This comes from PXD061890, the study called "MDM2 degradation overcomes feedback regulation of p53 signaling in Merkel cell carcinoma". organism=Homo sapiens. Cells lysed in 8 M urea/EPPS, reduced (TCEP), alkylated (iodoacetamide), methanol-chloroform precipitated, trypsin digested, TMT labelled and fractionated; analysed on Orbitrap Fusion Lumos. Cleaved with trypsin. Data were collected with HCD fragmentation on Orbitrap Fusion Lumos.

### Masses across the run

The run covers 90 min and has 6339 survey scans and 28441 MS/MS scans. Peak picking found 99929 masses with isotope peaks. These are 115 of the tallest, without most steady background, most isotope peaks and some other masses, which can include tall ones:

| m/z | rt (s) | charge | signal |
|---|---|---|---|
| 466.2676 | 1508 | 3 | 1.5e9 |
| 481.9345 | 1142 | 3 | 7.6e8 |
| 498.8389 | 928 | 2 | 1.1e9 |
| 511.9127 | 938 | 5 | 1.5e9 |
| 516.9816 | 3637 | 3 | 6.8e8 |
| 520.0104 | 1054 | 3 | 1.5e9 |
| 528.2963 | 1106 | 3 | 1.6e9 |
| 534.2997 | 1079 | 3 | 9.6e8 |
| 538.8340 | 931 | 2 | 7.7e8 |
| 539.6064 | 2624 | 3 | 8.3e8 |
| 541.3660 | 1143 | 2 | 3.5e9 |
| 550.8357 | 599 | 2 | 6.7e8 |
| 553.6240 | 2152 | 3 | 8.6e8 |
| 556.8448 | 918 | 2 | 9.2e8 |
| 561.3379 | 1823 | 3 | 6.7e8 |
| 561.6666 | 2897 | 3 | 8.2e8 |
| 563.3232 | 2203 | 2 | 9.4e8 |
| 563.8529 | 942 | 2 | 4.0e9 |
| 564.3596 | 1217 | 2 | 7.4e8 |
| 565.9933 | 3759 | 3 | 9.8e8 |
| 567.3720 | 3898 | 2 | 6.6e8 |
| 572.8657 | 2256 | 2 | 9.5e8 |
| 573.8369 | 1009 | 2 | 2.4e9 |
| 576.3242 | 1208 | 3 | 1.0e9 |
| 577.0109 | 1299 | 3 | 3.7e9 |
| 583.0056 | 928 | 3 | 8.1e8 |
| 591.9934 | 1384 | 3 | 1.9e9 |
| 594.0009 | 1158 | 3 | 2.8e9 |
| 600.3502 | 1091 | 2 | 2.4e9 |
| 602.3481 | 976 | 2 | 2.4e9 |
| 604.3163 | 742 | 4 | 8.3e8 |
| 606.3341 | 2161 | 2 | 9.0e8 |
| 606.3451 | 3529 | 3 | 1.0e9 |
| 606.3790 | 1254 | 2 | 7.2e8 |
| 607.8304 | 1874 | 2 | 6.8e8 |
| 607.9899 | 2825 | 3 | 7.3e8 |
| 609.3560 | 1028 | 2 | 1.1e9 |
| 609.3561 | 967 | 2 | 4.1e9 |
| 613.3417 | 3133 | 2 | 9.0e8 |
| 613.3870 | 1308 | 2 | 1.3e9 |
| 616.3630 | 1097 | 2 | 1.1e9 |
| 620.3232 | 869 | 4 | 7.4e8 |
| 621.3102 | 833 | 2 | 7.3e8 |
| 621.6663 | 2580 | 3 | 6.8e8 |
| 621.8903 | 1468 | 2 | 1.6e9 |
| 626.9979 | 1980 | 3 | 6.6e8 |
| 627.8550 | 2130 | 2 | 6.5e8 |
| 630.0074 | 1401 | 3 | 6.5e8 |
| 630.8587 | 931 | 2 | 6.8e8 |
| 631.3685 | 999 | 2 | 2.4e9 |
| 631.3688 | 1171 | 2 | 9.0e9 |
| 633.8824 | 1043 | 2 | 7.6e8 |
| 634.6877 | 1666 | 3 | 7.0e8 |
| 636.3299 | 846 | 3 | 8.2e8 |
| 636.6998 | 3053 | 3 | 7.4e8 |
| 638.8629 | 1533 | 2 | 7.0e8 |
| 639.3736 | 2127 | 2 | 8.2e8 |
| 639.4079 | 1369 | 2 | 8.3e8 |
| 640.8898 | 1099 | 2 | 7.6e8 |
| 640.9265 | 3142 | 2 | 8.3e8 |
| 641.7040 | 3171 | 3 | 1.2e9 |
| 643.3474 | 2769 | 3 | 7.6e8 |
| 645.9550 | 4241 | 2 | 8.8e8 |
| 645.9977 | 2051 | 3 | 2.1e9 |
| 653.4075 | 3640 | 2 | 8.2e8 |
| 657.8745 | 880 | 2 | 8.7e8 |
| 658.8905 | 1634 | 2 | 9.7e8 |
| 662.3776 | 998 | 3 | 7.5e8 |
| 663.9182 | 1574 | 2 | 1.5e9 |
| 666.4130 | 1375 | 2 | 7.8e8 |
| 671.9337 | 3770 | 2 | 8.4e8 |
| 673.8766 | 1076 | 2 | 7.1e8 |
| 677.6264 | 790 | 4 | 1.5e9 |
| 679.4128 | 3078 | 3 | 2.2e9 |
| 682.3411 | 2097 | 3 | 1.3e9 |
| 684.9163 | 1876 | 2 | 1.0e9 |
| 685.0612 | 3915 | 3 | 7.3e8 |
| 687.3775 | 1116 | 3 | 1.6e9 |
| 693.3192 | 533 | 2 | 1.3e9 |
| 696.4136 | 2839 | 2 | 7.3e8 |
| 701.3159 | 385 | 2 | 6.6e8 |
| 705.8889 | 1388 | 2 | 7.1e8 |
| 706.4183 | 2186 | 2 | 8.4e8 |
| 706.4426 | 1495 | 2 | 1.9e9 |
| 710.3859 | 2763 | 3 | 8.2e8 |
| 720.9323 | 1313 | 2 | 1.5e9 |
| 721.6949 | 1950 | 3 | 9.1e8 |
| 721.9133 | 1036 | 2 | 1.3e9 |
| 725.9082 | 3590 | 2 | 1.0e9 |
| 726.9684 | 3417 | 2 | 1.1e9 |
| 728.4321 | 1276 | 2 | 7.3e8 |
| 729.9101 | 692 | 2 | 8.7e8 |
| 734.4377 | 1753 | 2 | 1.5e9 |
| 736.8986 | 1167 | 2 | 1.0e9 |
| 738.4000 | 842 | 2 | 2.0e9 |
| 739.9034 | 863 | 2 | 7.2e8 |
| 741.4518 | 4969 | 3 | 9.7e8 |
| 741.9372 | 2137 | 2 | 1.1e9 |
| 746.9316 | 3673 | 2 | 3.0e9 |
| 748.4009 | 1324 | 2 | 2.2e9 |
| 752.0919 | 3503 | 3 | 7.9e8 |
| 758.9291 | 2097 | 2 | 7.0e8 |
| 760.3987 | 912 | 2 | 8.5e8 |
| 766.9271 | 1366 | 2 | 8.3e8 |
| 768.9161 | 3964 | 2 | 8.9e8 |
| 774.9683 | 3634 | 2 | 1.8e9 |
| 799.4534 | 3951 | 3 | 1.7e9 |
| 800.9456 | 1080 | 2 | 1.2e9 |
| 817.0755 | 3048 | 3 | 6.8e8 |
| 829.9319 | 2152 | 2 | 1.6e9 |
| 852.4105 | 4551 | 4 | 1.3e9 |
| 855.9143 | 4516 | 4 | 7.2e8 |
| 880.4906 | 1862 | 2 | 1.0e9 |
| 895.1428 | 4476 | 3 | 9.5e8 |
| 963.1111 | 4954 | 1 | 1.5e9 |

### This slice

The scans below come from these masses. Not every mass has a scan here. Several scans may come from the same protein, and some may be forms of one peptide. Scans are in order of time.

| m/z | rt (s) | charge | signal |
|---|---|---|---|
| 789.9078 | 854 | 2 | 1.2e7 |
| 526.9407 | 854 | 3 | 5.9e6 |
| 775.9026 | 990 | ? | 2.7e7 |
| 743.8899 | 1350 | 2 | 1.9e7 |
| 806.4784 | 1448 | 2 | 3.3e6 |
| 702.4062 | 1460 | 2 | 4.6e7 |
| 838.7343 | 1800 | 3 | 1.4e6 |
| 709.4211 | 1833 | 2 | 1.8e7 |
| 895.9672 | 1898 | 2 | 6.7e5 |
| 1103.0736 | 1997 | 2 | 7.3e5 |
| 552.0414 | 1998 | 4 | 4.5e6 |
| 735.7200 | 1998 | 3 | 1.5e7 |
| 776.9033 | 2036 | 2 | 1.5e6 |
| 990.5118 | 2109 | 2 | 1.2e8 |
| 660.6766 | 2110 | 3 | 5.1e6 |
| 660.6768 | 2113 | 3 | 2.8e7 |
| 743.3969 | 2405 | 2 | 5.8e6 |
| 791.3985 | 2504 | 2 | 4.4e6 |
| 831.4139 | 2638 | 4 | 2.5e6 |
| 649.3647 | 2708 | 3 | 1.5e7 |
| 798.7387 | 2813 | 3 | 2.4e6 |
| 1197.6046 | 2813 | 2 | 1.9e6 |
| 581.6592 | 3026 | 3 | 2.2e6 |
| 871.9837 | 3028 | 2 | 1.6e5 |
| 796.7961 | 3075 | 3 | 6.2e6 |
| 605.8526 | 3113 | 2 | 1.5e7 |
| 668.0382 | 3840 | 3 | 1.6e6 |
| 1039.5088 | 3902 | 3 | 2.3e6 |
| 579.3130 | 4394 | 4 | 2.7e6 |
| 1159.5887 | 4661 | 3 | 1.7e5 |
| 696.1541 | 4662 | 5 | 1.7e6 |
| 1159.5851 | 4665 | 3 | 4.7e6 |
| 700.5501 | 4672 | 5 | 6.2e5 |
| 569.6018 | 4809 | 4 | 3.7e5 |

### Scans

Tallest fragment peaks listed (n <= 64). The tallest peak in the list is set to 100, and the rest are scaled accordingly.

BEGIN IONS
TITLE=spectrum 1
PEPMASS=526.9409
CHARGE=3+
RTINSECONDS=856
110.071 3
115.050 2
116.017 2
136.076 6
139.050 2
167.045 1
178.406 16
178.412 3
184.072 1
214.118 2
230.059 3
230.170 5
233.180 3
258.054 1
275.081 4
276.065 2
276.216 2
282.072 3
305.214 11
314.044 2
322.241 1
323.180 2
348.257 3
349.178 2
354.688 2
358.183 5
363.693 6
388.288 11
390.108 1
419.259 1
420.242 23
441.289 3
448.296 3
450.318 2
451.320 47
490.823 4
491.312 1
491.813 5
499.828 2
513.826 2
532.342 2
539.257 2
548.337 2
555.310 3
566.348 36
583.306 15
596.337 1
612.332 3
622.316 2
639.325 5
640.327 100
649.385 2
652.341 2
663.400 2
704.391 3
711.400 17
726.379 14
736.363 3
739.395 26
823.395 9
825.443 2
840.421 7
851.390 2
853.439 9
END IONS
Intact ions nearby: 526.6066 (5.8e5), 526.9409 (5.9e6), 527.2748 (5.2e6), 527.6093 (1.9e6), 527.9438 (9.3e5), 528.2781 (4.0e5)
Top hit: [+304.2071]-DYGVNC[+57.0215]DK[+304.2071]
Probability correct: 99%
Source protein: Transcription elongation factor A protein 3 (TCEA3, O75764)
What each peak is: immonium Y at 136.076, VN internal at 214.118, NC[+57.0215] internal at 275.081, C[+57.0215]D internal at 276.065, cleaved tag at 305.214, y3-18^2 at 354.688, y3^2 at 363.693, NC[+57.0215]D internal at 390.108, b1 at 420.242, y1 at 451.320, y2-18 at 548.337, a2 at 555.310, y2 at 566.348, b2 at 583.306, a3 at 612.332, b3-18 at 622.316, b3 at 640.327, a4 at 711.400, y3 at 726.379, b4 at 739.395, y4-17 at 823.395, a5 at 825.443, y4 at 840.421, b5 at 853.439

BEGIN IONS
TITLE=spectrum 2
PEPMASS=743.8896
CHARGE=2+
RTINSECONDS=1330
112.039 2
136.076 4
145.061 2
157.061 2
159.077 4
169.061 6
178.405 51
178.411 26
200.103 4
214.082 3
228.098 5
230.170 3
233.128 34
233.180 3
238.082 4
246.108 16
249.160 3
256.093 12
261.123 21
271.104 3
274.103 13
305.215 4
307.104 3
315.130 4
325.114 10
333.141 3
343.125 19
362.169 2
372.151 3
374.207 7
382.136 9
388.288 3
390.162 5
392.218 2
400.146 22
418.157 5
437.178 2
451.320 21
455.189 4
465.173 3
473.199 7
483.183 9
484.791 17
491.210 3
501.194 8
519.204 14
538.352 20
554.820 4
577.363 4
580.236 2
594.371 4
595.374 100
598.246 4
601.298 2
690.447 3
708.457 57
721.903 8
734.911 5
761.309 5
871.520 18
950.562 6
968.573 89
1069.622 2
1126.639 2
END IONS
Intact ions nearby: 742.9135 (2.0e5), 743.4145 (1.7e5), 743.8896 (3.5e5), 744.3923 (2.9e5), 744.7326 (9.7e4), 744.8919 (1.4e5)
Top hit: [+42.0106]-SGSSGTPYLGSK[+304.2071]
Probability correct: 99%
Source protein: Protein LSM14 homolog B (LSM14B, Q9BX40)
What each peak is: immonium Y at 136.076, GS internal at 145.061, a2 at 159.077, b2-18 at 169.061, PY-28 internal at 233.128, a3 at 246.108, b3-18 at 256.093, PY internal at 261.123, b3 at 274.103, cleaved tag at 305.215, SSGT internal at 333.141, b4-18 at 343.125, TPY internal at 362.169, PYL internal at 374.207, a5 at 390.162, b5-18 at 400.146, b5 at 418.157, y1 at 451.320, y6^2 at 484.791, a6 at 491.210, b6-18 at 501.194, b6 at 519.204, y2 at 538.352, y8-18^2 at 554.820, y3-18 at 577.363, y3 at 595.374, b7-18 at 598.246, y4-18 at 690.447, y4 at 708.457, b8-18 at 761.309, y5 at 871.520, y6-18 at 950.562, y6 at 968.573, y7 at 1069.622, y8 at 1126.639

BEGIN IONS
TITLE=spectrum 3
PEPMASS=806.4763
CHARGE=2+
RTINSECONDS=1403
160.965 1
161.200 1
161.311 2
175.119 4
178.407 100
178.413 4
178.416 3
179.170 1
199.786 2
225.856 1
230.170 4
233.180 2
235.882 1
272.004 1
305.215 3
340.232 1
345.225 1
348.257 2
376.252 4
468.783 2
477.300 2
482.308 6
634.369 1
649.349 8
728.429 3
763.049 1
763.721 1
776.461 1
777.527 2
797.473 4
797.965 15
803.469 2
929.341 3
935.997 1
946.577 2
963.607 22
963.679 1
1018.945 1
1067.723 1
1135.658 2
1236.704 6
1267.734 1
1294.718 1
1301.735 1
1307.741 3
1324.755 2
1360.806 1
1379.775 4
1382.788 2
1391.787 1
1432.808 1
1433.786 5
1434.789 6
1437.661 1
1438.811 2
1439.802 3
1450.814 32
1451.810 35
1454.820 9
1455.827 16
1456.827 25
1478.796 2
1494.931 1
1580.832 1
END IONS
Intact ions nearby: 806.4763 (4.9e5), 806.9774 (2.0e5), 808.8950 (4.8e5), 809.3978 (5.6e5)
Top hit: [+304.2071]-ATGDWK[+304.2071]GLR
Probability correct: 99%
Source protein: Large ribosomal subunit protein uL11 (RPL12, P30050)
What each peak is: y1 at 175.119, cleaved tag at 305.215, y3 at 345.225, a1 at 348.257, b1 at 376.252, b2 at 477.300, y5^2 at 482.308, b6^2 at 634.369, b4 at 649.349, y4 at 777.527, precursor-18^2 at 797.473, precursor-17^2 at 797.965, y5-17 at 946.577, y5 at 963.607, y7 at 1135.658, y8 at 1236.704, b6 at 1267.734, b7 at 1324.755

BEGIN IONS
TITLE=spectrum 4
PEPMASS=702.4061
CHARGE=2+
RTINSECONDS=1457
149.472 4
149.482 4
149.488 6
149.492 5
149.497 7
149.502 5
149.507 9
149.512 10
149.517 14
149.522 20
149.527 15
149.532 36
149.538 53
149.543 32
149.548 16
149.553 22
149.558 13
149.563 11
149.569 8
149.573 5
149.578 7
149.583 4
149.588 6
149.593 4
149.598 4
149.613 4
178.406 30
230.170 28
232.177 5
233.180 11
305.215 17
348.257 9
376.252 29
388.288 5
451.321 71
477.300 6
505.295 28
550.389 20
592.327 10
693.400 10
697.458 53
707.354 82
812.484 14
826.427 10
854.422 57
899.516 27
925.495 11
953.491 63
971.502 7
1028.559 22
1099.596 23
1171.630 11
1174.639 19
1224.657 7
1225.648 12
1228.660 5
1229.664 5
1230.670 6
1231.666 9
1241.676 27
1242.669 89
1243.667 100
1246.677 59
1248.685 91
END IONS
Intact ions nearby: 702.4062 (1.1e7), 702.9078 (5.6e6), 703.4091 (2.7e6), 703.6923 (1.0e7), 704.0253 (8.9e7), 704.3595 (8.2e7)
Top hit: [+304.2071]-AESDFVK[+304.2071]
Probability correct: 99%
Source protein: Ribosomal RNA processing protein 1 homolog B (RRP1B, Q14684)
What each peak is: cleaved tag at 305.215, a1 at 348.257, b1 at 376.252, y1 at 451.321, a2 at 477.300, b2 at 505.295, y2 at 550.389, b3 at 592.327, precursor-18^2 at 693.400, y3 at 697.458, b4 at 707.354, y4 at 812.484, a5 at 826.427, b5 at 854.422, y5 at 899.516, a6 at 925.495, b6 at 953.491, y6 at 1028.559

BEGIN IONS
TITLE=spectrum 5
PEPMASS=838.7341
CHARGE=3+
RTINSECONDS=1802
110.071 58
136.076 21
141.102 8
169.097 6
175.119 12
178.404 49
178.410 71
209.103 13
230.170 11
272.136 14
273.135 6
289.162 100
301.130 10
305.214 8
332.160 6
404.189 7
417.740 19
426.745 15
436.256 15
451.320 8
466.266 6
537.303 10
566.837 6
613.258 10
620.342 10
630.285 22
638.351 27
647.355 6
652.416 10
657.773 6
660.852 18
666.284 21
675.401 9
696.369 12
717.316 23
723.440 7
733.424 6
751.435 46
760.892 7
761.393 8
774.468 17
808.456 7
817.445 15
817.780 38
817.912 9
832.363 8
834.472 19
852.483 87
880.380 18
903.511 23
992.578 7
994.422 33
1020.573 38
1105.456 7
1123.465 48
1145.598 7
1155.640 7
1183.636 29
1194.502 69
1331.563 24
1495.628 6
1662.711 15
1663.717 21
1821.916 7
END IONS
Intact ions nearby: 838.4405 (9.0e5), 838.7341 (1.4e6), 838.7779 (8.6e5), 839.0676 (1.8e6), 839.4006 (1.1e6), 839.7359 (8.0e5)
Top hit: [+304.2071]-MTTLTPAYHAENYSPEDNR
Probability correct: 99%
Source protein: Glutamine-dependent NAD(+) synthetase (NADSYN1, Q6IA69)
What each peak is: immonium H at 110.071, immonium Y at 136.076, PA-28 internal at 141.102, PA internal at 169.097, y1 at 175.119, HA internal at 209.103, y2-17 at 272.136, YH-28 internal at 273.135, y2 at 289.162, YH internal at 301.130, cleaved tag at 305.214, PAY internal at 332.160, y3 at 404.189, b1 at 436.256, b2 at 537.303, y5-17 at 613.258, b3-18 at 620.342, y5 at 630.285, b3 at 638.351, y11-17^2 at 657.773, b9^2 at 660.852, y11^2 at 666.284, b10^2 at 696.369, y6 at 717.316, a4 at 723.440, b4-18 at 733.424, b4 at 751.435, b11^2 at 760.892, b11^2 iso1 at 761.393, b12^2 at 817.912, b5-18 at 834.472, b5 at 852.483, y7 at 880.380, a7 at 992.578, y8 at 994.422, b7 at 1020.573, y9-18 at 1105.456, y9 at 1123.465, a8 at 1155.640, b8 at 1183.636, y10 at 1194.502, y11 at 1331.563, y14 at 1662.711, y14 iso1 at 1663.717

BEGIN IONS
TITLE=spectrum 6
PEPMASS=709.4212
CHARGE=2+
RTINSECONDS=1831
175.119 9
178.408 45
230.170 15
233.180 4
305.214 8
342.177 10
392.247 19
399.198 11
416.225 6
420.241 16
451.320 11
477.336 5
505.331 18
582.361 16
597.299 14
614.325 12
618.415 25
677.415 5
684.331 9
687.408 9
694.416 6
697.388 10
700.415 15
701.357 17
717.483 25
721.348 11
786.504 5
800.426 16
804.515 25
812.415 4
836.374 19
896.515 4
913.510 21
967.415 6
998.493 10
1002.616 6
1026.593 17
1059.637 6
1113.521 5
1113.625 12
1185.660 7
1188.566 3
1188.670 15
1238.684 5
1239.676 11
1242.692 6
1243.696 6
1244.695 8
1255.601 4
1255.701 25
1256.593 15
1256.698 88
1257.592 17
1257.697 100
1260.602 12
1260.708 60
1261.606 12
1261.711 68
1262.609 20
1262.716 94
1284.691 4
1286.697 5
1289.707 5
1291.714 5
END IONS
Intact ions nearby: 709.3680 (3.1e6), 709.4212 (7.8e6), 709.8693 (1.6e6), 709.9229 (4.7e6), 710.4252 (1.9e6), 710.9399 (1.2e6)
Top hit: [+304.2071]-SILVSPTGPSR
Probability correct: 99%
Source protein: Ribosomal RNA processing protein 1 homolog B (RRP1B, Q14684)
What each peak is: y1 at 175.119, cleaved tag at 305.214, y3-17 at 342.177, b1 at 392.247, y4-17 at 399.198, y4 at 416.225, a2 at 477.336, b2 at 505.331, y6-17 at 597.299, y6 at 614.325, b3 at 618.415, y7-17 at 684.331, precursor-18^2 at 700.415, y7 at 701.357, b4 at 717.483, b5-18 at 786.504, y8 at 800.426, b5 at 804.515, y9 at 913.510, b7 at 1002.616, y10 at 1026.593, b8 at 1059.637

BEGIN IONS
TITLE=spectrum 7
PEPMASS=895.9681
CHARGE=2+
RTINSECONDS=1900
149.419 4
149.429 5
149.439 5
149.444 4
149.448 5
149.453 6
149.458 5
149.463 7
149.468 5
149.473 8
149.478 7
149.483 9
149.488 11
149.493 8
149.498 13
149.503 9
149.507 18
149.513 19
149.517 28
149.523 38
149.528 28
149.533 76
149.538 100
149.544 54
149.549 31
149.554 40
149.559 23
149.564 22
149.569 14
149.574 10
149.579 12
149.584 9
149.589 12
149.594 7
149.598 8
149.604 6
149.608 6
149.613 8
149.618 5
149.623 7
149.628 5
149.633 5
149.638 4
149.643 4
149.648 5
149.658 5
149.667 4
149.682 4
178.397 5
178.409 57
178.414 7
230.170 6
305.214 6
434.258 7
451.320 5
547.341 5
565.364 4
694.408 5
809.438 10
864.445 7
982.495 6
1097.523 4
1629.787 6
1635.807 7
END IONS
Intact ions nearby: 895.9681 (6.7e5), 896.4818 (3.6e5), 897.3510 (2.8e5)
Top hit: [+304.2071]-ELFDQC[+57.0215]ENK[+304.2071]
Probability correct: 90%
Source protein: ADP-ribosylation factor-binding protein GGA3 (GGA3, Q9NZ52)
What each peak is: cleaved tag at 305.214, b1 at 434.258, y1 at 451.320, b2 at 547.341, y2 at 565.364, b3 at 694.408, b4 at 809.438, y5 at 982.495, b6 at 1097.523

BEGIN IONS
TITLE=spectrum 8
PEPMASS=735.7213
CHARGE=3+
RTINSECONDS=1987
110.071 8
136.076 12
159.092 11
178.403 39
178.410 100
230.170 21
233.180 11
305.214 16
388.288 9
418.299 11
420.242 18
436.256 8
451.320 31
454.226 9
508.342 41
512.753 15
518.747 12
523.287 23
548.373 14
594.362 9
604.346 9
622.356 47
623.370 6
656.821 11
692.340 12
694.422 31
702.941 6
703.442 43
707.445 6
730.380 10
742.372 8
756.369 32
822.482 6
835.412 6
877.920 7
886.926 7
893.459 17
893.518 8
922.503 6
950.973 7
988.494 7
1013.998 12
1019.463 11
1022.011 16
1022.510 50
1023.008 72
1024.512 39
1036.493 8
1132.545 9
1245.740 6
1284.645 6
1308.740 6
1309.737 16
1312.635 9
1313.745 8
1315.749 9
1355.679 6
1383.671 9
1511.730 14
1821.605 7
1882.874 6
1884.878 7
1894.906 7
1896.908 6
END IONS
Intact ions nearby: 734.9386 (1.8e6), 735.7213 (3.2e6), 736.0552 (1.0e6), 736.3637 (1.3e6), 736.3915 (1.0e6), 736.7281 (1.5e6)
Top hit: [+304.2071]-DSERDELYAQWGK[+304.2071]
Probability correct: 99%
Source protein: BUD13 homolog (BUD13, Q9BRD0)
What each peak is: immonium Y at 136.076, immonium W at 159.092, cleaved tag at 305.214, b1 at 420.242, y1 at 451.320, b5^2 at 454.226, y2 at 508.342, b6^2 at 518.747, b8^2 at 656.821, b9^2 at 692.340, y3 at 694.422, b10^2 at 756.369, y4 at 822.482, b12^2 at 877.920, y12^2 at 893.459, y5 at 893.518, b6-17 at 1019.463, b6 at 1036.493, b7-17 at 1132.545, a8 at 1284.645, b8 at 1312.635, a9 at 1355.679, b9 at 1383.671, b10 at 1511.730

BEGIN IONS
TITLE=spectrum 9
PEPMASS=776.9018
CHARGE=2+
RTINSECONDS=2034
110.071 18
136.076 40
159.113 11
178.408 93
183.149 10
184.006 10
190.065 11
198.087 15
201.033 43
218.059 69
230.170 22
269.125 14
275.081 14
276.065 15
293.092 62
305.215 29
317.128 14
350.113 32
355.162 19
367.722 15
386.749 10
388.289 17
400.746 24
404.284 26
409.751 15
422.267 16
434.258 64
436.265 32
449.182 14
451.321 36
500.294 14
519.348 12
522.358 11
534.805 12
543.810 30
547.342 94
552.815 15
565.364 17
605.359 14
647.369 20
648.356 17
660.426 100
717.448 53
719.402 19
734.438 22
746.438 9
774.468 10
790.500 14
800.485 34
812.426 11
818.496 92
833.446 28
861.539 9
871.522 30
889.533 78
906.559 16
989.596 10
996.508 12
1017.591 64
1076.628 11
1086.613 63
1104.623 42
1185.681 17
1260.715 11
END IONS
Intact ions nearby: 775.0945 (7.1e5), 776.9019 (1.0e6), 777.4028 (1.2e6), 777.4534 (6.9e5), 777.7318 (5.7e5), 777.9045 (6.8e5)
Top hit: [+304.2071]-EILGTAQSVGC[+57.0215]N
Probability correct: 99%
Source protein: Large ribosomal subunit protein uL11 (RPL12, P30050)
What each peak is: GC[+57.0215]-28 internal at 190.065, GC[+57.0215] internal at 218.059, y2-18 at 275.081, y2-17 at 276.065, y2 at 293.092, cleaved tag at 305.215, VGC[+57.0215] internal at 317.128, y3 at 350.113, b1 at 434.258, y4 at 449.182, a2 at 519.348, b2 at 547.342, b3 at 660.426, b4 at 717.448, a5 at 790.500, b5-18 at 800.485, b5 at 818.496, a6 at 861.539, b6-18 at 871.522, b6 at 889.533, a7 at 989.596, b7 at 1017.591, a8 at 1076.628, b8-18 at 1086.613, b8 at 1104.623, b9-18 at 1185.681, b10 at 1260.715

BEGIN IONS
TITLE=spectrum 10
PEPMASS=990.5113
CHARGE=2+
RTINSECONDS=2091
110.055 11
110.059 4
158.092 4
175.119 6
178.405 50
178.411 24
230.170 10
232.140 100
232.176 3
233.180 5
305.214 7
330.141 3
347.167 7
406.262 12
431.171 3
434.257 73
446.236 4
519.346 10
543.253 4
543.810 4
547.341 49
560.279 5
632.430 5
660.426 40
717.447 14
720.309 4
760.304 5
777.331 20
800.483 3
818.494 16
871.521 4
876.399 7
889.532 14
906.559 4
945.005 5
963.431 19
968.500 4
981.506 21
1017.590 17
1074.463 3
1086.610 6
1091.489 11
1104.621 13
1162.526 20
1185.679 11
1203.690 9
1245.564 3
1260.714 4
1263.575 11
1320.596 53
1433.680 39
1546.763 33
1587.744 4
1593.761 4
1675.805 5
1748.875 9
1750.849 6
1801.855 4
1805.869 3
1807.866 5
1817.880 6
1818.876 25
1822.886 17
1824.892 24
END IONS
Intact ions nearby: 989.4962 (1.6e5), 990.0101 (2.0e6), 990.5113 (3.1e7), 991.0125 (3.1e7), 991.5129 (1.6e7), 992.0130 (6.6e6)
Relative to scan 9, this peptide measures about 427.22 Da heavier. Shared peaks include that scan's b2, b3, b4, b5, b6, b7, b8 and b10. Moved by the same mass: scan 9's y2 to 720.309 (y6 here), y3 to 777.331 (y7 here), y4 to 876.399 (y8 here).
Top hit: [+304.2071]-EILGTAQSVGC[+57.0215]NVDGR
Probability correct: 99%
Source protein: Large ribosomal subunit protein uL11 (RPL12, P30050)
What each peak is: y1-17 at 158.092, y1 at 175.119, y2 at 232.140, cleaved tag at 305.214, y3-17 at 330.141, y3 at 347.167, a1 at 406.262, VGC[+57.0215]N internal at 431.171, b1 at 434.257, y4 at 446.236, a2 at 519.346, y5-17 at 543.253, b2 at 547.341, y5 at 560.279, a3 at 632.430, b3 at 660.426, b4 at 717.447, y6 at 720.309, y7-17 at 760.304, y7 at 777.331, b5-18 at 800.483, b5 at 818.494, b6-18 at 871.521, y8 at 876.399, b6 at 889.532, y9 at 963.431, precursor-18^2 at 981.506, b7 at 1017.590, y10-17 at 1074.463, b8-18 at 1086.610, y10 at 1091.489, b8 at 1104.621, y11 at 1162.526, b9-18 at 1185.679, b9 at 1203.690, y12-18 at 1245.564, b10 at 1260.714, y12 at 1263.575, y13 at 1320.596, y14 at 1433.680, y15 at 1546.763, b14 at 1748.875

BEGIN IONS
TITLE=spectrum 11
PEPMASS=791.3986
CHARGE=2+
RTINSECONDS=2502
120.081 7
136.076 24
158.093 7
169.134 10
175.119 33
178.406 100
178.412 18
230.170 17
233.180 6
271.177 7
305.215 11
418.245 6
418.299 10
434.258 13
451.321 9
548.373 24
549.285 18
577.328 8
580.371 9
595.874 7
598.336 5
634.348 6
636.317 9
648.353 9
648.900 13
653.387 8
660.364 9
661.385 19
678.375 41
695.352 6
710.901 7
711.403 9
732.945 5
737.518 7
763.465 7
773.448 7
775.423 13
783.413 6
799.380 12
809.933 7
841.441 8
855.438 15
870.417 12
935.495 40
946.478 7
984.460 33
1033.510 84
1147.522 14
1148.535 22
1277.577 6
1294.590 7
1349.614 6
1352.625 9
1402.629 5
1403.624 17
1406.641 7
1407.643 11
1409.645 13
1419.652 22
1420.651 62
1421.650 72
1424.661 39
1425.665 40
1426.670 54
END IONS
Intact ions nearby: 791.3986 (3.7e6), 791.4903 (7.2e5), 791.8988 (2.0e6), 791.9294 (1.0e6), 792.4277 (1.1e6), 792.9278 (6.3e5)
Top hit: [+304.2071]-EDSYANYFIR
Probability correct: 99%
Source protein: Bargin (BARGIN, Q6ZT62) (or a close relative)
What each peak is: immonium F at 120.081, immonium Y at 136.076, y1-17 at 158.093, y1 at 175.119, y2-17 at 271.177, cleaved tag at 305.215, y3-17 at 418.245, b1 at 434.258, b2 at 549.285, y4 at 598.336, b3 at 636.317, y5-17 at 695.352, y6 at 783.413, b4 at 799.380, b5 at 870.417, y7 at 946.478, b6 at 984.460, y8 at 1033.510, b7 at 1147.522, y9 at 1148.535, b8 at 1294.590

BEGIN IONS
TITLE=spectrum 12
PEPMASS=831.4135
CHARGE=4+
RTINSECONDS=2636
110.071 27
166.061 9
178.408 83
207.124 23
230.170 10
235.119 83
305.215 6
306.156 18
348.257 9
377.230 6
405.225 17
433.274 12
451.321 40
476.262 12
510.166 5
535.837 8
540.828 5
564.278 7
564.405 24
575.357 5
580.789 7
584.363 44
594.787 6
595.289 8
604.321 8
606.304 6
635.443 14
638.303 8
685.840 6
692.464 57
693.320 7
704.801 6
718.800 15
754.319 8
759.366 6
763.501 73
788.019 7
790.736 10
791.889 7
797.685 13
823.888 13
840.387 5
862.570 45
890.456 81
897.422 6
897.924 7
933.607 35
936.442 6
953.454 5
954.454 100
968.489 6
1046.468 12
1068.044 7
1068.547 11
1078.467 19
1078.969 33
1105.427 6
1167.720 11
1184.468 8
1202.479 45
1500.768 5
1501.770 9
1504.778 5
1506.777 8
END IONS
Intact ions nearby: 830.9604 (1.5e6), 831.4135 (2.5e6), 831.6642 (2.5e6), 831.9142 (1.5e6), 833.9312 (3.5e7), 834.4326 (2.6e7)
Top hit: [+304.2071]-QTM[+15.9949]ASDPHSLEEFC[+57.0215]SDPHAVAGALK[+304.2071]
Probability correct: 99%
Source protein: Bargin (BARGIN, Q6ZT62) (or a close relative)
What each peak is: immonium H at 110.071, PH-28 internal at 207.124, PH internal at 235.119, cleaved tag at 305.215, PHA internal at 306.156, PHAV internal at 405.225, b1 at 433.274, y1 at 451.321, PHAVA internal at 476.262, FC[+57.0215]SD internal at 510.166, y8^2 at 535.837, PHSLE internal at 564.278, y2 at 564.405, y9^2 at 584.363, b8^2 at 594.787, b8^2 iso1 at 595.289, y3 at 635.443, b9^2 at 638.303, b10-18^2 at 685.840, y4 at 692.464, PHSLEE internal at 693.320, b11^2 at 759.366, y5 at 763.501, b12^2 at 823.888, y6 at 862.570, b6-64 at 890.456, b13^2 at 897.422, b13^2 iso1 at 897.924, y7 at 933.607, b6-18 at 936.442, b6 at 954.454, y17^2 at 1068.044, y17^2 iso1 at 1068.547, b16^2 at 1078.467, b16^2 iso1 at 1078.969, y9 at 1167.720

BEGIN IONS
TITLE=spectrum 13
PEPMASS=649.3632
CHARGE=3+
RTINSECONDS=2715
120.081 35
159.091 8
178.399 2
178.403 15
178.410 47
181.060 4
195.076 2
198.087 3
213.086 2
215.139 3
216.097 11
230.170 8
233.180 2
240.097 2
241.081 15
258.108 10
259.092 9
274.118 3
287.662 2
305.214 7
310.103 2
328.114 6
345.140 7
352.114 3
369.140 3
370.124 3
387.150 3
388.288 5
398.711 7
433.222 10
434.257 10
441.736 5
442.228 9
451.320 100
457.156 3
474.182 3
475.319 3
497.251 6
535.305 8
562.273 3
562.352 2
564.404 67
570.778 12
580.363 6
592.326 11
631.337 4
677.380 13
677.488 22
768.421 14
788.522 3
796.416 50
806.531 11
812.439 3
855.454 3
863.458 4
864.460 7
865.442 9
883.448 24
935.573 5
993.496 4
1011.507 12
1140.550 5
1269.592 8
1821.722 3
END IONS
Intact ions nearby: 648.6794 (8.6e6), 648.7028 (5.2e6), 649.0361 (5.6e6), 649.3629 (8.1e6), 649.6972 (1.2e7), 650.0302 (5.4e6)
Top hit: [+304.2071]-ETGGFSQEELLK[+304.2071]
Probability correct: 99%
Source protein: Ribosomal RNA processing protein 1 homolog B (RRP1B, Q14684)
What each peak is: immonium F at 120.081, SQ-18 internal at 198.087, SQ internal at 216.097, QE-18 internal at 240.097, EE-18 internal at 241.081, QE internal at 258.108, EE internal at 259.092, cleaved tag at 305.214, SQE internal at 345.140, QEE-18 internal at 369.140, QEE internal at 387.150, b1 at 434.257, y1 at 451.320, SQEE internal at 474.182, b2 at 535.305, y2 at 564.404, b3 at 592.326, b4-18 at 631.337, y3 at 677.488, a5 at 768.421, y4-18 at 788.522, b5 at 796.416, y4 at 806.531, a6 at 855.454, b6-18 at 865.442, b6 at 883.448, y5 at 935.573, b7-18 at 993.496, b7 at 1011.507, b8 at 1140.550, b9 at 1269.592

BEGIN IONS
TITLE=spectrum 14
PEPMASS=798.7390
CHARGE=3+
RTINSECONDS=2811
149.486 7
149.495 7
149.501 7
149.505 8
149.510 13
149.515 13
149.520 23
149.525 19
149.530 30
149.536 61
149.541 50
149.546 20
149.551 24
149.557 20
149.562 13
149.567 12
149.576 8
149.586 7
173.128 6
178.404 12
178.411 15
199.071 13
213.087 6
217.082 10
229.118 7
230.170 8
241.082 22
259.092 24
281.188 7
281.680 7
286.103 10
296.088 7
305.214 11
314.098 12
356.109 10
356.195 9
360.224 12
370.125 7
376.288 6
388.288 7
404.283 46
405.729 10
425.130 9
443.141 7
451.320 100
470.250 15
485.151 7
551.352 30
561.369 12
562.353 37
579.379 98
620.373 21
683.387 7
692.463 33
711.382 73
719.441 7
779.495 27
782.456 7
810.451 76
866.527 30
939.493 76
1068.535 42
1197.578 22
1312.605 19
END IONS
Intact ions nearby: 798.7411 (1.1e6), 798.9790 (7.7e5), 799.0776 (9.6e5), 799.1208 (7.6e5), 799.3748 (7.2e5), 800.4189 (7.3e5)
Top hit: [+304.2071]-VFC[+57.0215]VEEEDSESSLQK[+304.2071]
Probability correct: 99%
Source protein: Ribosomal RNA processing protein 1 homolog B (RRP1B, Q14684)
What each peak is: SE-18 internal at 199.071, SE internal at 217.082, VE internal at 229.118, EE-18 internal at 241.082, EE internal at 259.092, y2-17^2 at 281.680, cleaved tag at 305.214, a1 at 376.288, b1 at 404.283, y1 at 451.320, b2 at 551.352, y2-18 at 561.369, y2-17 at 562.353, y2 at 579.379, a3 at 683.387, y3 at 692.463, b3 at 711.382, y4 at 779.495, a4 at 782.456, b4 at 810.451, y5 at 866.527, b5 at 939.493, b6 at 1068.535, b7 at 1197.578, b8 at 1312.605

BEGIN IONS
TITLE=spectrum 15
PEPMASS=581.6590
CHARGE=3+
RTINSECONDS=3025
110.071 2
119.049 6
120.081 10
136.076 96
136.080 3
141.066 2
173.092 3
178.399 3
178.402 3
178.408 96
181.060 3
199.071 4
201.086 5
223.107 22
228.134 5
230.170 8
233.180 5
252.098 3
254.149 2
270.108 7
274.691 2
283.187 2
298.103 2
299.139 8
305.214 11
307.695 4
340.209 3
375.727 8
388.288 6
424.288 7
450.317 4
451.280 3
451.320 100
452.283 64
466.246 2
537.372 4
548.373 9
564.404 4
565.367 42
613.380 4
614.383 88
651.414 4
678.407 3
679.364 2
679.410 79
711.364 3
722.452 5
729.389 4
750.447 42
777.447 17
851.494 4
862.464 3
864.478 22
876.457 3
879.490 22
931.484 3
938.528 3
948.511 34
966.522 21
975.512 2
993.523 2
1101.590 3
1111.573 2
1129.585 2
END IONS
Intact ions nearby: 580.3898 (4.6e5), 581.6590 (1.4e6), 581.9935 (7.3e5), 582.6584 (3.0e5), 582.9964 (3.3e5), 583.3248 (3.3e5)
Top hit: [+304.2071]-FLNAESYYK[+304.2071]
Probability correct: 99%
Source protein: Tetratricopeptide repeat protein 14 (TTC14, Q96N46)
What each peak is: immonium F at 120.081, immonium Y at 136.076, AE-28 internal at 173.092, AE internal at 201.086, LN internal at 228.134, cleaved tag at 305.214, y2^2 at 307.695, a1 at 424.288, y1 at 451.320, b1 at 452.283, a2 at 537.372, b2 at 565.367, y2 at 614.383, a3 at 651.414, b3 at 679.410, a4 at 722.452, b4 at 750.447, y3 at 777.447, a5 at 851.494, b5-17 at 862.464, y4 at 864.478, b5 at 879.490, a6 at 938.528, b6-18 at 948.511, b6 at 966.522, y5-18 at 975.512, y5 at 993.523, a7 at 1101.590, b7-18 at 1111.573, b7 at 1129.585

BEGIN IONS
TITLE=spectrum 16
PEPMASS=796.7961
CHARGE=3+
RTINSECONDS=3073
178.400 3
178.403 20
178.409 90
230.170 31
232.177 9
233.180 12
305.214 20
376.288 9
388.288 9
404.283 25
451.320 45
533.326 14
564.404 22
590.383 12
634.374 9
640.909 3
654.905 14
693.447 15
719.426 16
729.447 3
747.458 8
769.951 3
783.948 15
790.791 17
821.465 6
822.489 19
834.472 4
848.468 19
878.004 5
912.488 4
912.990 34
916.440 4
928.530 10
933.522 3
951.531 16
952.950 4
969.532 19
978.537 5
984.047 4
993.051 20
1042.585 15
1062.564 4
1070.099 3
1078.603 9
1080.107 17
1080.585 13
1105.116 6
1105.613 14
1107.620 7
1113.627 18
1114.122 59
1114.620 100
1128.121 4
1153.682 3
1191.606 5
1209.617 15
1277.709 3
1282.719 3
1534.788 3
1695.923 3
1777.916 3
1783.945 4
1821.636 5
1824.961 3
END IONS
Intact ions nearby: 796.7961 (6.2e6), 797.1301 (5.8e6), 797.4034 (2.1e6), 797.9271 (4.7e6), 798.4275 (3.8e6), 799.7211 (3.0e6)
Top hit: [+304.2071]-VETLK[+304.2071]EEEEELK[+304.2071]
Probability correct: 99%
Source protein: Bargin (BARGIN, Q6ZT62) (or a close relative)
What each peak is: cleaved tag at 305.214, a1 at 376.288, b1 at 404.283, y1 at 451.320, b2 at 533.326, y2 at 564.404, b5^2 at 590.383, b3 at 634.374, b6^2 at 654.905, y3 at 693.447, b7^2 at 719.426, b4-18 at 729.447, b4 at 747.458, b8^2 at 783.948, precursor-18^3 at 790.791, y8^2 at 821.465, y4 at 822.489, b9^2 at 848.468, y9^2 at 878.004, b10^2 at 912.990, y10^2 at 928.530, y5-18 at 933.522, y5 at 951.531, b11^2 at 969.532, y11-18^2 at 984.047, y11^2 at 993.051, y6-18 at 1062.564, y7-18 at 1191.606, y7 at 1209.617, b9 at 1695.923, b10 at 1824.961

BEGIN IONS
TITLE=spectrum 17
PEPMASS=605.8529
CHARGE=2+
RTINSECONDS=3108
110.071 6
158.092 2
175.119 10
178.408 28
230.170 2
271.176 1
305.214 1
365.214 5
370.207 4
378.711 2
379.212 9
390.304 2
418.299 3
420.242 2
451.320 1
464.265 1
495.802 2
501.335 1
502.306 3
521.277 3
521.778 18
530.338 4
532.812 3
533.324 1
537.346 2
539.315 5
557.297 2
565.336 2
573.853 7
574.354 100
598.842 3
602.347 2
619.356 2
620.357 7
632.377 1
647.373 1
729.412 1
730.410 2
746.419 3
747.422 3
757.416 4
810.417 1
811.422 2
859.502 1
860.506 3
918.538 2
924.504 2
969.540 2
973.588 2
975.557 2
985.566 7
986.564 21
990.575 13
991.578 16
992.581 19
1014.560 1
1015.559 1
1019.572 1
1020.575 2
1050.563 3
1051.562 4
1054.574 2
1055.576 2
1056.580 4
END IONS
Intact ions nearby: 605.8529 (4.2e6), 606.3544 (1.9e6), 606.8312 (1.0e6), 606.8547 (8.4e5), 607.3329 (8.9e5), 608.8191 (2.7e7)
Top hit: [+304.2071]-LM[+15.9949]MNLLR
Probability correct: 85%
Could also be: [+304.2071]-LMM[+15.9949]NLLR (5%)
Source protein: Calcium-binding protein 39-like (CAB39L, Q9H9S4) (or a close relative)
What each peak is under the best match: y1-17 at 158.092, y1 at 175.119, y2-17 at 271.176, cleaved tag at 305.214, a1 at 390.304, b1 at 418.299, b2-64 at 501.335, a2 at 537.346, b2 at 565.336, precursor-64^2 at 573.853, b3-64 at 632.377, y6-64 at 729.412, b4-64 at 746.419, b4 at 810.417, b5-64 at 859.502, b6-17 at 1019.572, b6-17 iso1 at 1020.575

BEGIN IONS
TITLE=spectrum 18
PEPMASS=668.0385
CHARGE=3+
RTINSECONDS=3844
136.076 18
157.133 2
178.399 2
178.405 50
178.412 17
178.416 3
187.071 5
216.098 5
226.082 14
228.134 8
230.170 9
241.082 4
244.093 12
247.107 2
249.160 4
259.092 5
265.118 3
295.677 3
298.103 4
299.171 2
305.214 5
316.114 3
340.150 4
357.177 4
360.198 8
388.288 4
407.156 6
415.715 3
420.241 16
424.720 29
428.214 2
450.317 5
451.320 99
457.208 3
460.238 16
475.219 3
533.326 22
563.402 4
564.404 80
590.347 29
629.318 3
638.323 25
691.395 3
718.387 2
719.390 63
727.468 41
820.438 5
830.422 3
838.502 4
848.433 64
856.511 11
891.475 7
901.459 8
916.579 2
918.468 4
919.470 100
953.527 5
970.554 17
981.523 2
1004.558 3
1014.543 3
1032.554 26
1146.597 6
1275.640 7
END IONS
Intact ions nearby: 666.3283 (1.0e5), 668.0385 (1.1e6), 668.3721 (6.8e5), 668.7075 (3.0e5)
Top hit: [+304.2071]-DLGEEALNEYLK[+304.2071]
Probability correct: 99%
Source protein: Mitochondrial 10-formyltetrahydrofolate dehydrogenase (ALDH1L2, Q3SY69)
What each peak is: immonium Y at 136.076, GE internal at 187.071, NE-28 internal at 216.098, NE-18 internal at 226.082, LN internal at 228.134, EE-18 internal at 241.082, NE internal at 244.093, EE internal at 259.092, GEE-18 internal at 298.103, ALN internal at 299.171, cleaved tag at 305.214, GEE internal at 316.114, LNE internal at 357.177, NEY internal at 407.156, b1 at 420.241, EALN internal at 428.214, y1 at 451.320, b2 at 533.326, y2 at 564.404, b3 at 590.347, a4 at 691.395, b4 at 719.390, y3 at 727.468, a5 at 820.438, b5-18 at 830.422, y4-18 at 838.502, b5 at 848.433, y4 at 856.511, a6 at 891.475, b6-18 at 901.459, b6 at 919.470, y5-17 at 953.527, y5 at 970.554, a7 at 1004.558, b7-18 at 1014.543, b7 at 1032.554, b8 at 1146.597, b9 at 1275.640

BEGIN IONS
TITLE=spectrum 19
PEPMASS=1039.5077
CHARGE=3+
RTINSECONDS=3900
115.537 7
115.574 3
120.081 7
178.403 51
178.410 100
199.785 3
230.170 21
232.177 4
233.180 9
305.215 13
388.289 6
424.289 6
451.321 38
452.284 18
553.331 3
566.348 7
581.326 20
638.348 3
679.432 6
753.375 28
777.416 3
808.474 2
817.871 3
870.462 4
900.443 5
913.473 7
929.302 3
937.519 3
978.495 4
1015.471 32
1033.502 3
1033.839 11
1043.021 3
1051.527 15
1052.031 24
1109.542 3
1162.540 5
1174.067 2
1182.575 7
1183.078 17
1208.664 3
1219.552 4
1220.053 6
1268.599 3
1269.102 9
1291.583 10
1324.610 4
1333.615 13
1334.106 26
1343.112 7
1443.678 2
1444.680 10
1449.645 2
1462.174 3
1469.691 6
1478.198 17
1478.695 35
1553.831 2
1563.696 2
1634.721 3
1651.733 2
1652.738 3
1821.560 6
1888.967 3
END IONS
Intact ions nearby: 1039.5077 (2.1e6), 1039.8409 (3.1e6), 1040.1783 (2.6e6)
Top hit: [+304.2071]-FEGDFDFESANAQFNREELDK[+304.2071]
Probability correct: 99%
Source protein: Protein LSM14 homolog B (LSM14B, Q9BX40)
What each peak is: immonium F at 120.081, cleaved tag at 305.215, a1 at 424.289, y1 at 451.321, b1 at 452.284, a2 at 553.331, y2 at 566.348, b2 at 581.326, b3 at 638.348, y3 at 679.432, b4 at 753.375, y10^2 at 777.416, y4 at 808.474, b5 at 900.443, y13^2 at 913.473, y5 at 937.519, b6 at 1015.471, precursor-18^3 at 1033.502, precursor-17^3 at 1033.839, y15-17^2 at 1043.021, y15^2 at 1051.527, y15^2 iso1 at 1052.031, b7 at 1162.540, y17-17^2 at 1174.067, y17^2 at 1182.575, y17^2 iso1 at 1183.078, b18^2 at 1219.552, b18^2 iso1 at 1220.053, y19^2 at 1268.599, y19^2 iso1 at 1269.102, b8 at 1291.583, b20-18^2 at 1324.610, b20^2 at 1333.615, b20^2 iso1 at 1334.106, b10 at 1449.645, y10 at 1553.831, b11 at 1563.696, b12 at 1634.721

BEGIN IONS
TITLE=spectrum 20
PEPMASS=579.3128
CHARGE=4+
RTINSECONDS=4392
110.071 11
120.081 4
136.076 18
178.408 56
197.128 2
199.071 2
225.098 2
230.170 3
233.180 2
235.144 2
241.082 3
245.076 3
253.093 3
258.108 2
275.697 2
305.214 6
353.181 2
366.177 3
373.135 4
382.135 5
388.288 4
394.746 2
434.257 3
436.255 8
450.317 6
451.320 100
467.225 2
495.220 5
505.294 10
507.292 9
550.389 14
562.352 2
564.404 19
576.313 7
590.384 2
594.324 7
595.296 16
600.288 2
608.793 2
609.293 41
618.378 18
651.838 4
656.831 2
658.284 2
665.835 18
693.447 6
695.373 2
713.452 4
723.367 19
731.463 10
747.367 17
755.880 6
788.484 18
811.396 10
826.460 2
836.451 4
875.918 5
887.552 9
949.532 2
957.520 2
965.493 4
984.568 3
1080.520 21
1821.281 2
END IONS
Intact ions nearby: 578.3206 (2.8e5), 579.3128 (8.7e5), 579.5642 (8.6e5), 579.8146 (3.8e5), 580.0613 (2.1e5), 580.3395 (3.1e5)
Top hit: [+304.2071]-MASEIEDHIYQELK[+304.2071]
Probability correct: 99%
Source protein: Transcription elongation factor A protein 3 (TCEA3, O75764)
What each peak is: immonium H at 110.071, immonium Y at 136.076, DH-28 internal at 225.098, ED internal at 245.076, DH internal at 253.093, QE internal at 258.108, cleaved tag at 305.214, DHI internal at 366.177, EDH internal at 382.135, b1 at 436.255, y1 at 451.320, IEDH internal at 495.220, b2 at 507.292, y2 at 564.404, b3-18 at 576.313, b3 at 594.324, b8-18^2 at 600.288, b8^2 at 609.293, b9-18^2 at 656.831, b9^2 at 665.835, y3 at 693.447, a4 at 695.373, b4 at 723.367, b10^2 at 747.367, b11^2 at 811.396, b5 at 836.451, b12^2 at 875.918, b6 at 965.493, y5 at 984.568, b7 at 1080.520

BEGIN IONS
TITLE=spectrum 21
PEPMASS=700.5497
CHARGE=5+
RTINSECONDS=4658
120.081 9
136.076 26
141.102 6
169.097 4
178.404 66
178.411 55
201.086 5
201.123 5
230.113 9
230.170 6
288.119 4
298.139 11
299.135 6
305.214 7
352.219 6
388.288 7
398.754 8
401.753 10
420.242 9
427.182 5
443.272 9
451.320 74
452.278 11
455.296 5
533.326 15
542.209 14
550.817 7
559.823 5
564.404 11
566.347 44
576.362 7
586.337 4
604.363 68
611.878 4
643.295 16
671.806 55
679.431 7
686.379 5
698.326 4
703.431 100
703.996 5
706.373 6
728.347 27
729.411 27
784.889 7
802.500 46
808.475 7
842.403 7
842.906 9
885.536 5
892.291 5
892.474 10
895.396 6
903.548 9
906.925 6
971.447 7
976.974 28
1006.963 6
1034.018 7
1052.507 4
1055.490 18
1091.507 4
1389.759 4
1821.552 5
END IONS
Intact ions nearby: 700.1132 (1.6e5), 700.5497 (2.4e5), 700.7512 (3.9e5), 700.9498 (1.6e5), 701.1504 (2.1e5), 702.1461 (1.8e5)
Top hit: unknown

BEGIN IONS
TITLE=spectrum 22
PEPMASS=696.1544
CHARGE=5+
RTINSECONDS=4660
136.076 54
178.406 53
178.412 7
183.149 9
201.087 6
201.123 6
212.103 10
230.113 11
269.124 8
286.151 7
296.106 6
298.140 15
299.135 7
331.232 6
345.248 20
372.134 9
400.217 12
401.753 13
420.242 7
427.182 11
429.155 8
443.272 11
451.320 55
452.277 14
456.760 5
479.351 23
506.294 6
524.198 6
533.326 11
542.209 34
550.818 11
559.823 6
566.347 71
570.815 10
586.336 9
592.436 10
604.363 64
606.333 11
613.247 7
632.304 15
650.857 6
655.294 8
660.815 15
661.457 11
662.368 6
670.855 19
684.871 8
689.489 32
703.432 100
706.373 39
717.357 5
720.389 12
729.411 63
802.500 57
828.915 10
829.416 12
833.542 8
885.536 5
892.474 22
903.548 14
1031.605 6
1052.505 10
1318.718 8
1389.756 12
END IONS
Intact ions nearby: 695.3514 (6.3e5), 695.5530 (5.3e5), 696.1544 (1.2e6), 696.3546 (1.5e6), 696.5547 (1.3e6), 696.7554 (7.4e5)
Top hit: [+304.2071]-DLAVVTQSAEAPAEEDLLGPNC[+57.0215]YYDK[+304.2071]
Probability correct: 99%
Source protein: Protein LSM14 homolog B (LSM14B, Q9BX40)
What each peak is: immonium Y at 136.076, AE internal at 201.087, VT internal at 201.123, PN internal at 212.103, TQ internal at 230.113, GPN internal at 269.124, EAP internal at 298.140, PNC[+57.0215] internal at 372.134, b1 at 420.242, PAEE internal at 427.182, GPNC[+57.0215] internal at 429.155, y1 at 451.320, b2 at 533.326, PAEED internal at 542.209, y2 at 566.347, b3 at 604.363, y7^2 at 632.304, PAEEDL internal at 655.294, y8^2 at 660.815, b4 at 703.432, y9^2 at 717.357, y3 at 729.411, b5 at 802.500, b6-18 at 885.536, y4 at 892.474, b6 at 903.548, b7 at 1031.605, y5 at 1052.505, b10 at 1318.718, b11 at 1389.756

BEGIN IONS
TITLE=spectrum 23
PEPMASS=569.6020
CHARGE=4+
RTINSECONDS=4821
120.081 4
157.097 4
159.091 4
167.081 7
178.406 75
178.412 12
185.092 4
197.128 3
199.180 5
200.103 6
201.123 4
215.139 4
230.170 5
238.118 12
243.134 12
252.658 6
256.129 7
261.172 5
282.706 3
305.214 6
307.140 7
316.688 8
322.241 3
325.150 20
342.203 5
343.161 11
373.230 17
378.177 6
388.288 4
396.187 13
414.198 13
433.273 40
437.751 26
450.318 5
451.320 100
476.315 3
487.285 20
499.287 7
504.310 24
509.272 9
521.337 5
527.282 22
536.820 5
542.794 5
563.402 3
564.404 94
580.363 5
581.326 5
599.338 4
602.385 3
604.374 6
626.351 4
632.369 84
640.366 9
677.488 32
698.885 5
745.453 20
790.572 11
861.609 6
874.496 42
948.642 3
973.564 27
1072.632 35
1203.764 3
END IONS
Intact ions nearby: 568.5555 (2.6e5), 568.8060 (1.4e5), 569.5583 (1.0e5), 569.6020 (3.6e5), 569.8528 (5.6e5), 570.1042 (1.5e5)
Top hit: [+304.2071]-QAQIEVVPSASALIIK[+304.2071]
Probability correct: 99%
Source protein: Large ribosomal subunit protein uL11 (RPL12, P30050)
What each peak is: PS-28 internal at 157.097, PS-18 internal at 167.081, PS internal at 185.092, VP internal at 197.128, AQ internal at 200.103, IE-28 internal at 215.139, PSA-18 internal at 238.118, IE internal at 243.134, PSA internal at 256.129, y2^2 at 282.706, cleaved tag at 305.214, IEV internal at 342.203, PSAS internal at 343.161, PSASA internal at 414.198, b1 at 433.273, y1 at 451.320, a2 at 476.315, b2-17 at 487.285, b2 at 504.310, PSASAL internal at 527.282, y2 at 564.404, y9^2 at 602.385, a3 at 604.374, b3 at 632.369, y3 at 677.488, b4 at 745.453, y4 at 790.572, y5 at 861.609, b5 at 874.496, y6 at 948.642, b6 at 973.564, b7 at 1072.632, y9 at 1203.764

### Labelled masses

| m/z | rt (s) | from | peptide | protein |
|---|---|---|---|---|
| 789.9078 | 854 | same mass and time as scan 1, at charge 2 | [+304.2071]-DYGVNC[+57.0215]DK[+304.2071] | TCEA3 |
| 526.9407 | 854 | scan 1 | [+304.2071]-DYGVNC[+57.0215]DK[+304.2071] | TCEA3 |
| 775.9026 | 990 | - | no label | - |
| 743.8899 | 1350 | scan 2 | [+42.0106]-SGSSGTPYLGSK[+304.2071] | LSM14B |
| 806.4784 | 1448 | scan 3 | [+304.2071]-ATGDWK[+304.2071]GLR | RPL12 |
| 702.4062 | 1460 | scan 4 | [+304.2071]-AESDFVK[+304.2071] | RRP1B |
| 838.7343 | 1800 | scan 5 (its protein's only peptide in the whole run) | [+304.2071]-MTTLTPAYHAENYSPEDNR | NADSYN1 (rests on one peptide) |
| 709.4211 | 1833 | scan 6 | [+304.2071]-SILVSPTGPSR | RRP1B |
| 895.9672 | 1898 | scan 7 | [+304.2071]-ELFDQC[+57.0215]ENK[+304.2071] | GGA3 |
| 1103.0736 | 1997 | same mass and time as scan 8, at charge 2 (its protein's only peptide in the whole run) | [+304.2071]-DSERDELYAQWGK[+304.2071] | BUD13 (rests on one peptide) |
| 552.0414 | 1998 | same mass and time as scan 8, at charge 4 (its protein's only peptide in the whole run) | [+304.2071]-DSERDELYAQWGK[+304.2071] | BUD13 (rests on one peptide) |
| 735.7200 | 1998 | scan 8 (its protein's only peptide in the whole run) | [+304.2071]-DSERDELYAQWGK[+304.2071] | BUD13 (rests on one peptide) |
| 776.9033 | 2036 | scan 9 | [+304.2071]-EILGTAQSVGC[+57.0215]N | RPL12 |
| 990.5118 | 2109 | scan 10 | [+304.2071]-EILGTAQSVGC[+57.0215]NVDGR | RPL12 |
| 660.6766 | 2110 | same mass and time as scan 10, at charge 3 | [+304.2071]-EILGTAQSVGC[+57.0215]NVDGR | RPL12 |
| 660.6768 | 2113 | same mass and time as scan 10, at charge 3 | [+304.2071]-EILGTAQSVGC[+57.0215]NVDGR | RPL12 |
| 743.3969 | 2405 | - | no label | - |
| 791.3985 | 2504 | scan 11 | [+304.2071]-EDSYANYFIR | BARGIN (or a close relative) |
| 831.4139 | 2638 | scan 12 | [+304.2071]-QTM[+15.9949]ASDPHSLEEFC[+57.0215]SDPHAVAGALK[+304.2071] | BARGIN (or a close relative) |
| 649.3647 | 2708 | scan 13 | [+304.2071]-ETGGFSQEELLK[+304.2071] | RRP1B |
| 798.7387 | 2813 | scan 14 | [+304.2071]-VFC[+57.0215]VEEEDSESSLQK[+304.2071] | RRP1B |
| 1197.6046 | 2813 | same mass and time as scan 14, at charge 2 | [+304.2071]-VFC[+57.0215]VEEEDSESSLQK[+304.2071] | RRP1B |
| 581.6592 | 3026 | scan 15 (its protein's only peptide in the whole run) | [+304.2071]-FLNAESYYK[+304.2071] | TTC14 (rests on one peptide) |
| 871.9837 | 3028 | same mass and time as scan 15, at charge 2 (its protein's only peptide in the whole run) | [+304.2071]-FLNAESYYK[+304.2071] | TTC14 (rests on one peptide) |
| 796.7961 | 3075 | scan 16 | [+304.2071]-VETLK[+304.2071]EEEEELK[+304.2071] | BARGIN (or a close relative) |
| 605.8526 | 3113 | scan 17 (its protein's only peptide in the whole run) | [+304.2071]-LM[+15.9949]MNLLR (site uncertain) | CAB39L (or a close relative) (rests on one peptide) |
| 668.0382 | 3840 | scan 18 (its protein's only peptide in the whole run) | [+304.2071]-DLGEEALNEYLK[+304.2071] | ALDH1L2 (rests on one peptide) |
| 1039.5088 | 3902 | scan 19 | [+304.2071]-FEGDFDFESANAQFNREELDK[+304.2071] | LSM14B |
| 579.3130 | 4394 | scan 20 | [+304.2071]-MASEIEDHIYQELK[+304.2071] | TCEA3 |
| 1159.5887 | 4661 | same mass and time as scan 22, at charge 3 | [+304.2071]-DLAVVTQSAEAPAEEDLLGPNC[+57.0215]YYDK[+304.2071] | LSM14B |
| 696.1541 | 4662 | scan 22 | [+304.2071]-DLAVVTQSAEAPAEEDLLGPNC[+57.0215]YYDK[+304.2071] | LSM14B |
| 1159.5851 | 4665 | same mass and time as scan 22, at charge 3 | [+304.2071]-DLAVVTQSAEAPAEEDLLGPNC[+57.0215]YYDK[+304.2071] | LSM14B |
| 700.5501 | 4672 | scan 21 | no label | - |
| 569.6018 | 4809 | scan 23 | [+304.2071]-QAQIEVVPSASALIIK[+304.2071] | RPL12 |

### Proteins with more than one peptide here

- Scans 1 and 20: 2 peptides of Transcription elongation factor A protein 3 (TCEA3, O75764). These scans cover residues 207-228 of its 348 residues.
- Scans 2, 19 and 22: 3 peptides of Protein LSM14 homolog B (LSM14B, Q9BX40). These scans cover residues 2-13, 249-269 and 289-314 of its 385 residues.
- Scans 3, 9, 10 and 23: 4 peptides of Large ribosomal subunit protein uL11 (RPL12, P30050). These scans cover residues 49-57, 68-83 and 131-146 of its 165 residues.
- Scans 4, 6, 13 and 14: 4 peptides of Ribosomal RNA processing protein 1 homolog B (RRP1B, Q14684). These scans cover residues 42-53, 384-398, 638-644 and 702-712 of its 758 residues.
- Scans 11, 12 and 16: 3 peptides of Bargin (BARGIN, Q6ZT62). These scans cover residues 196-207, 228-237 and 333-357 of its 677 residues. Each could also come from a close relative.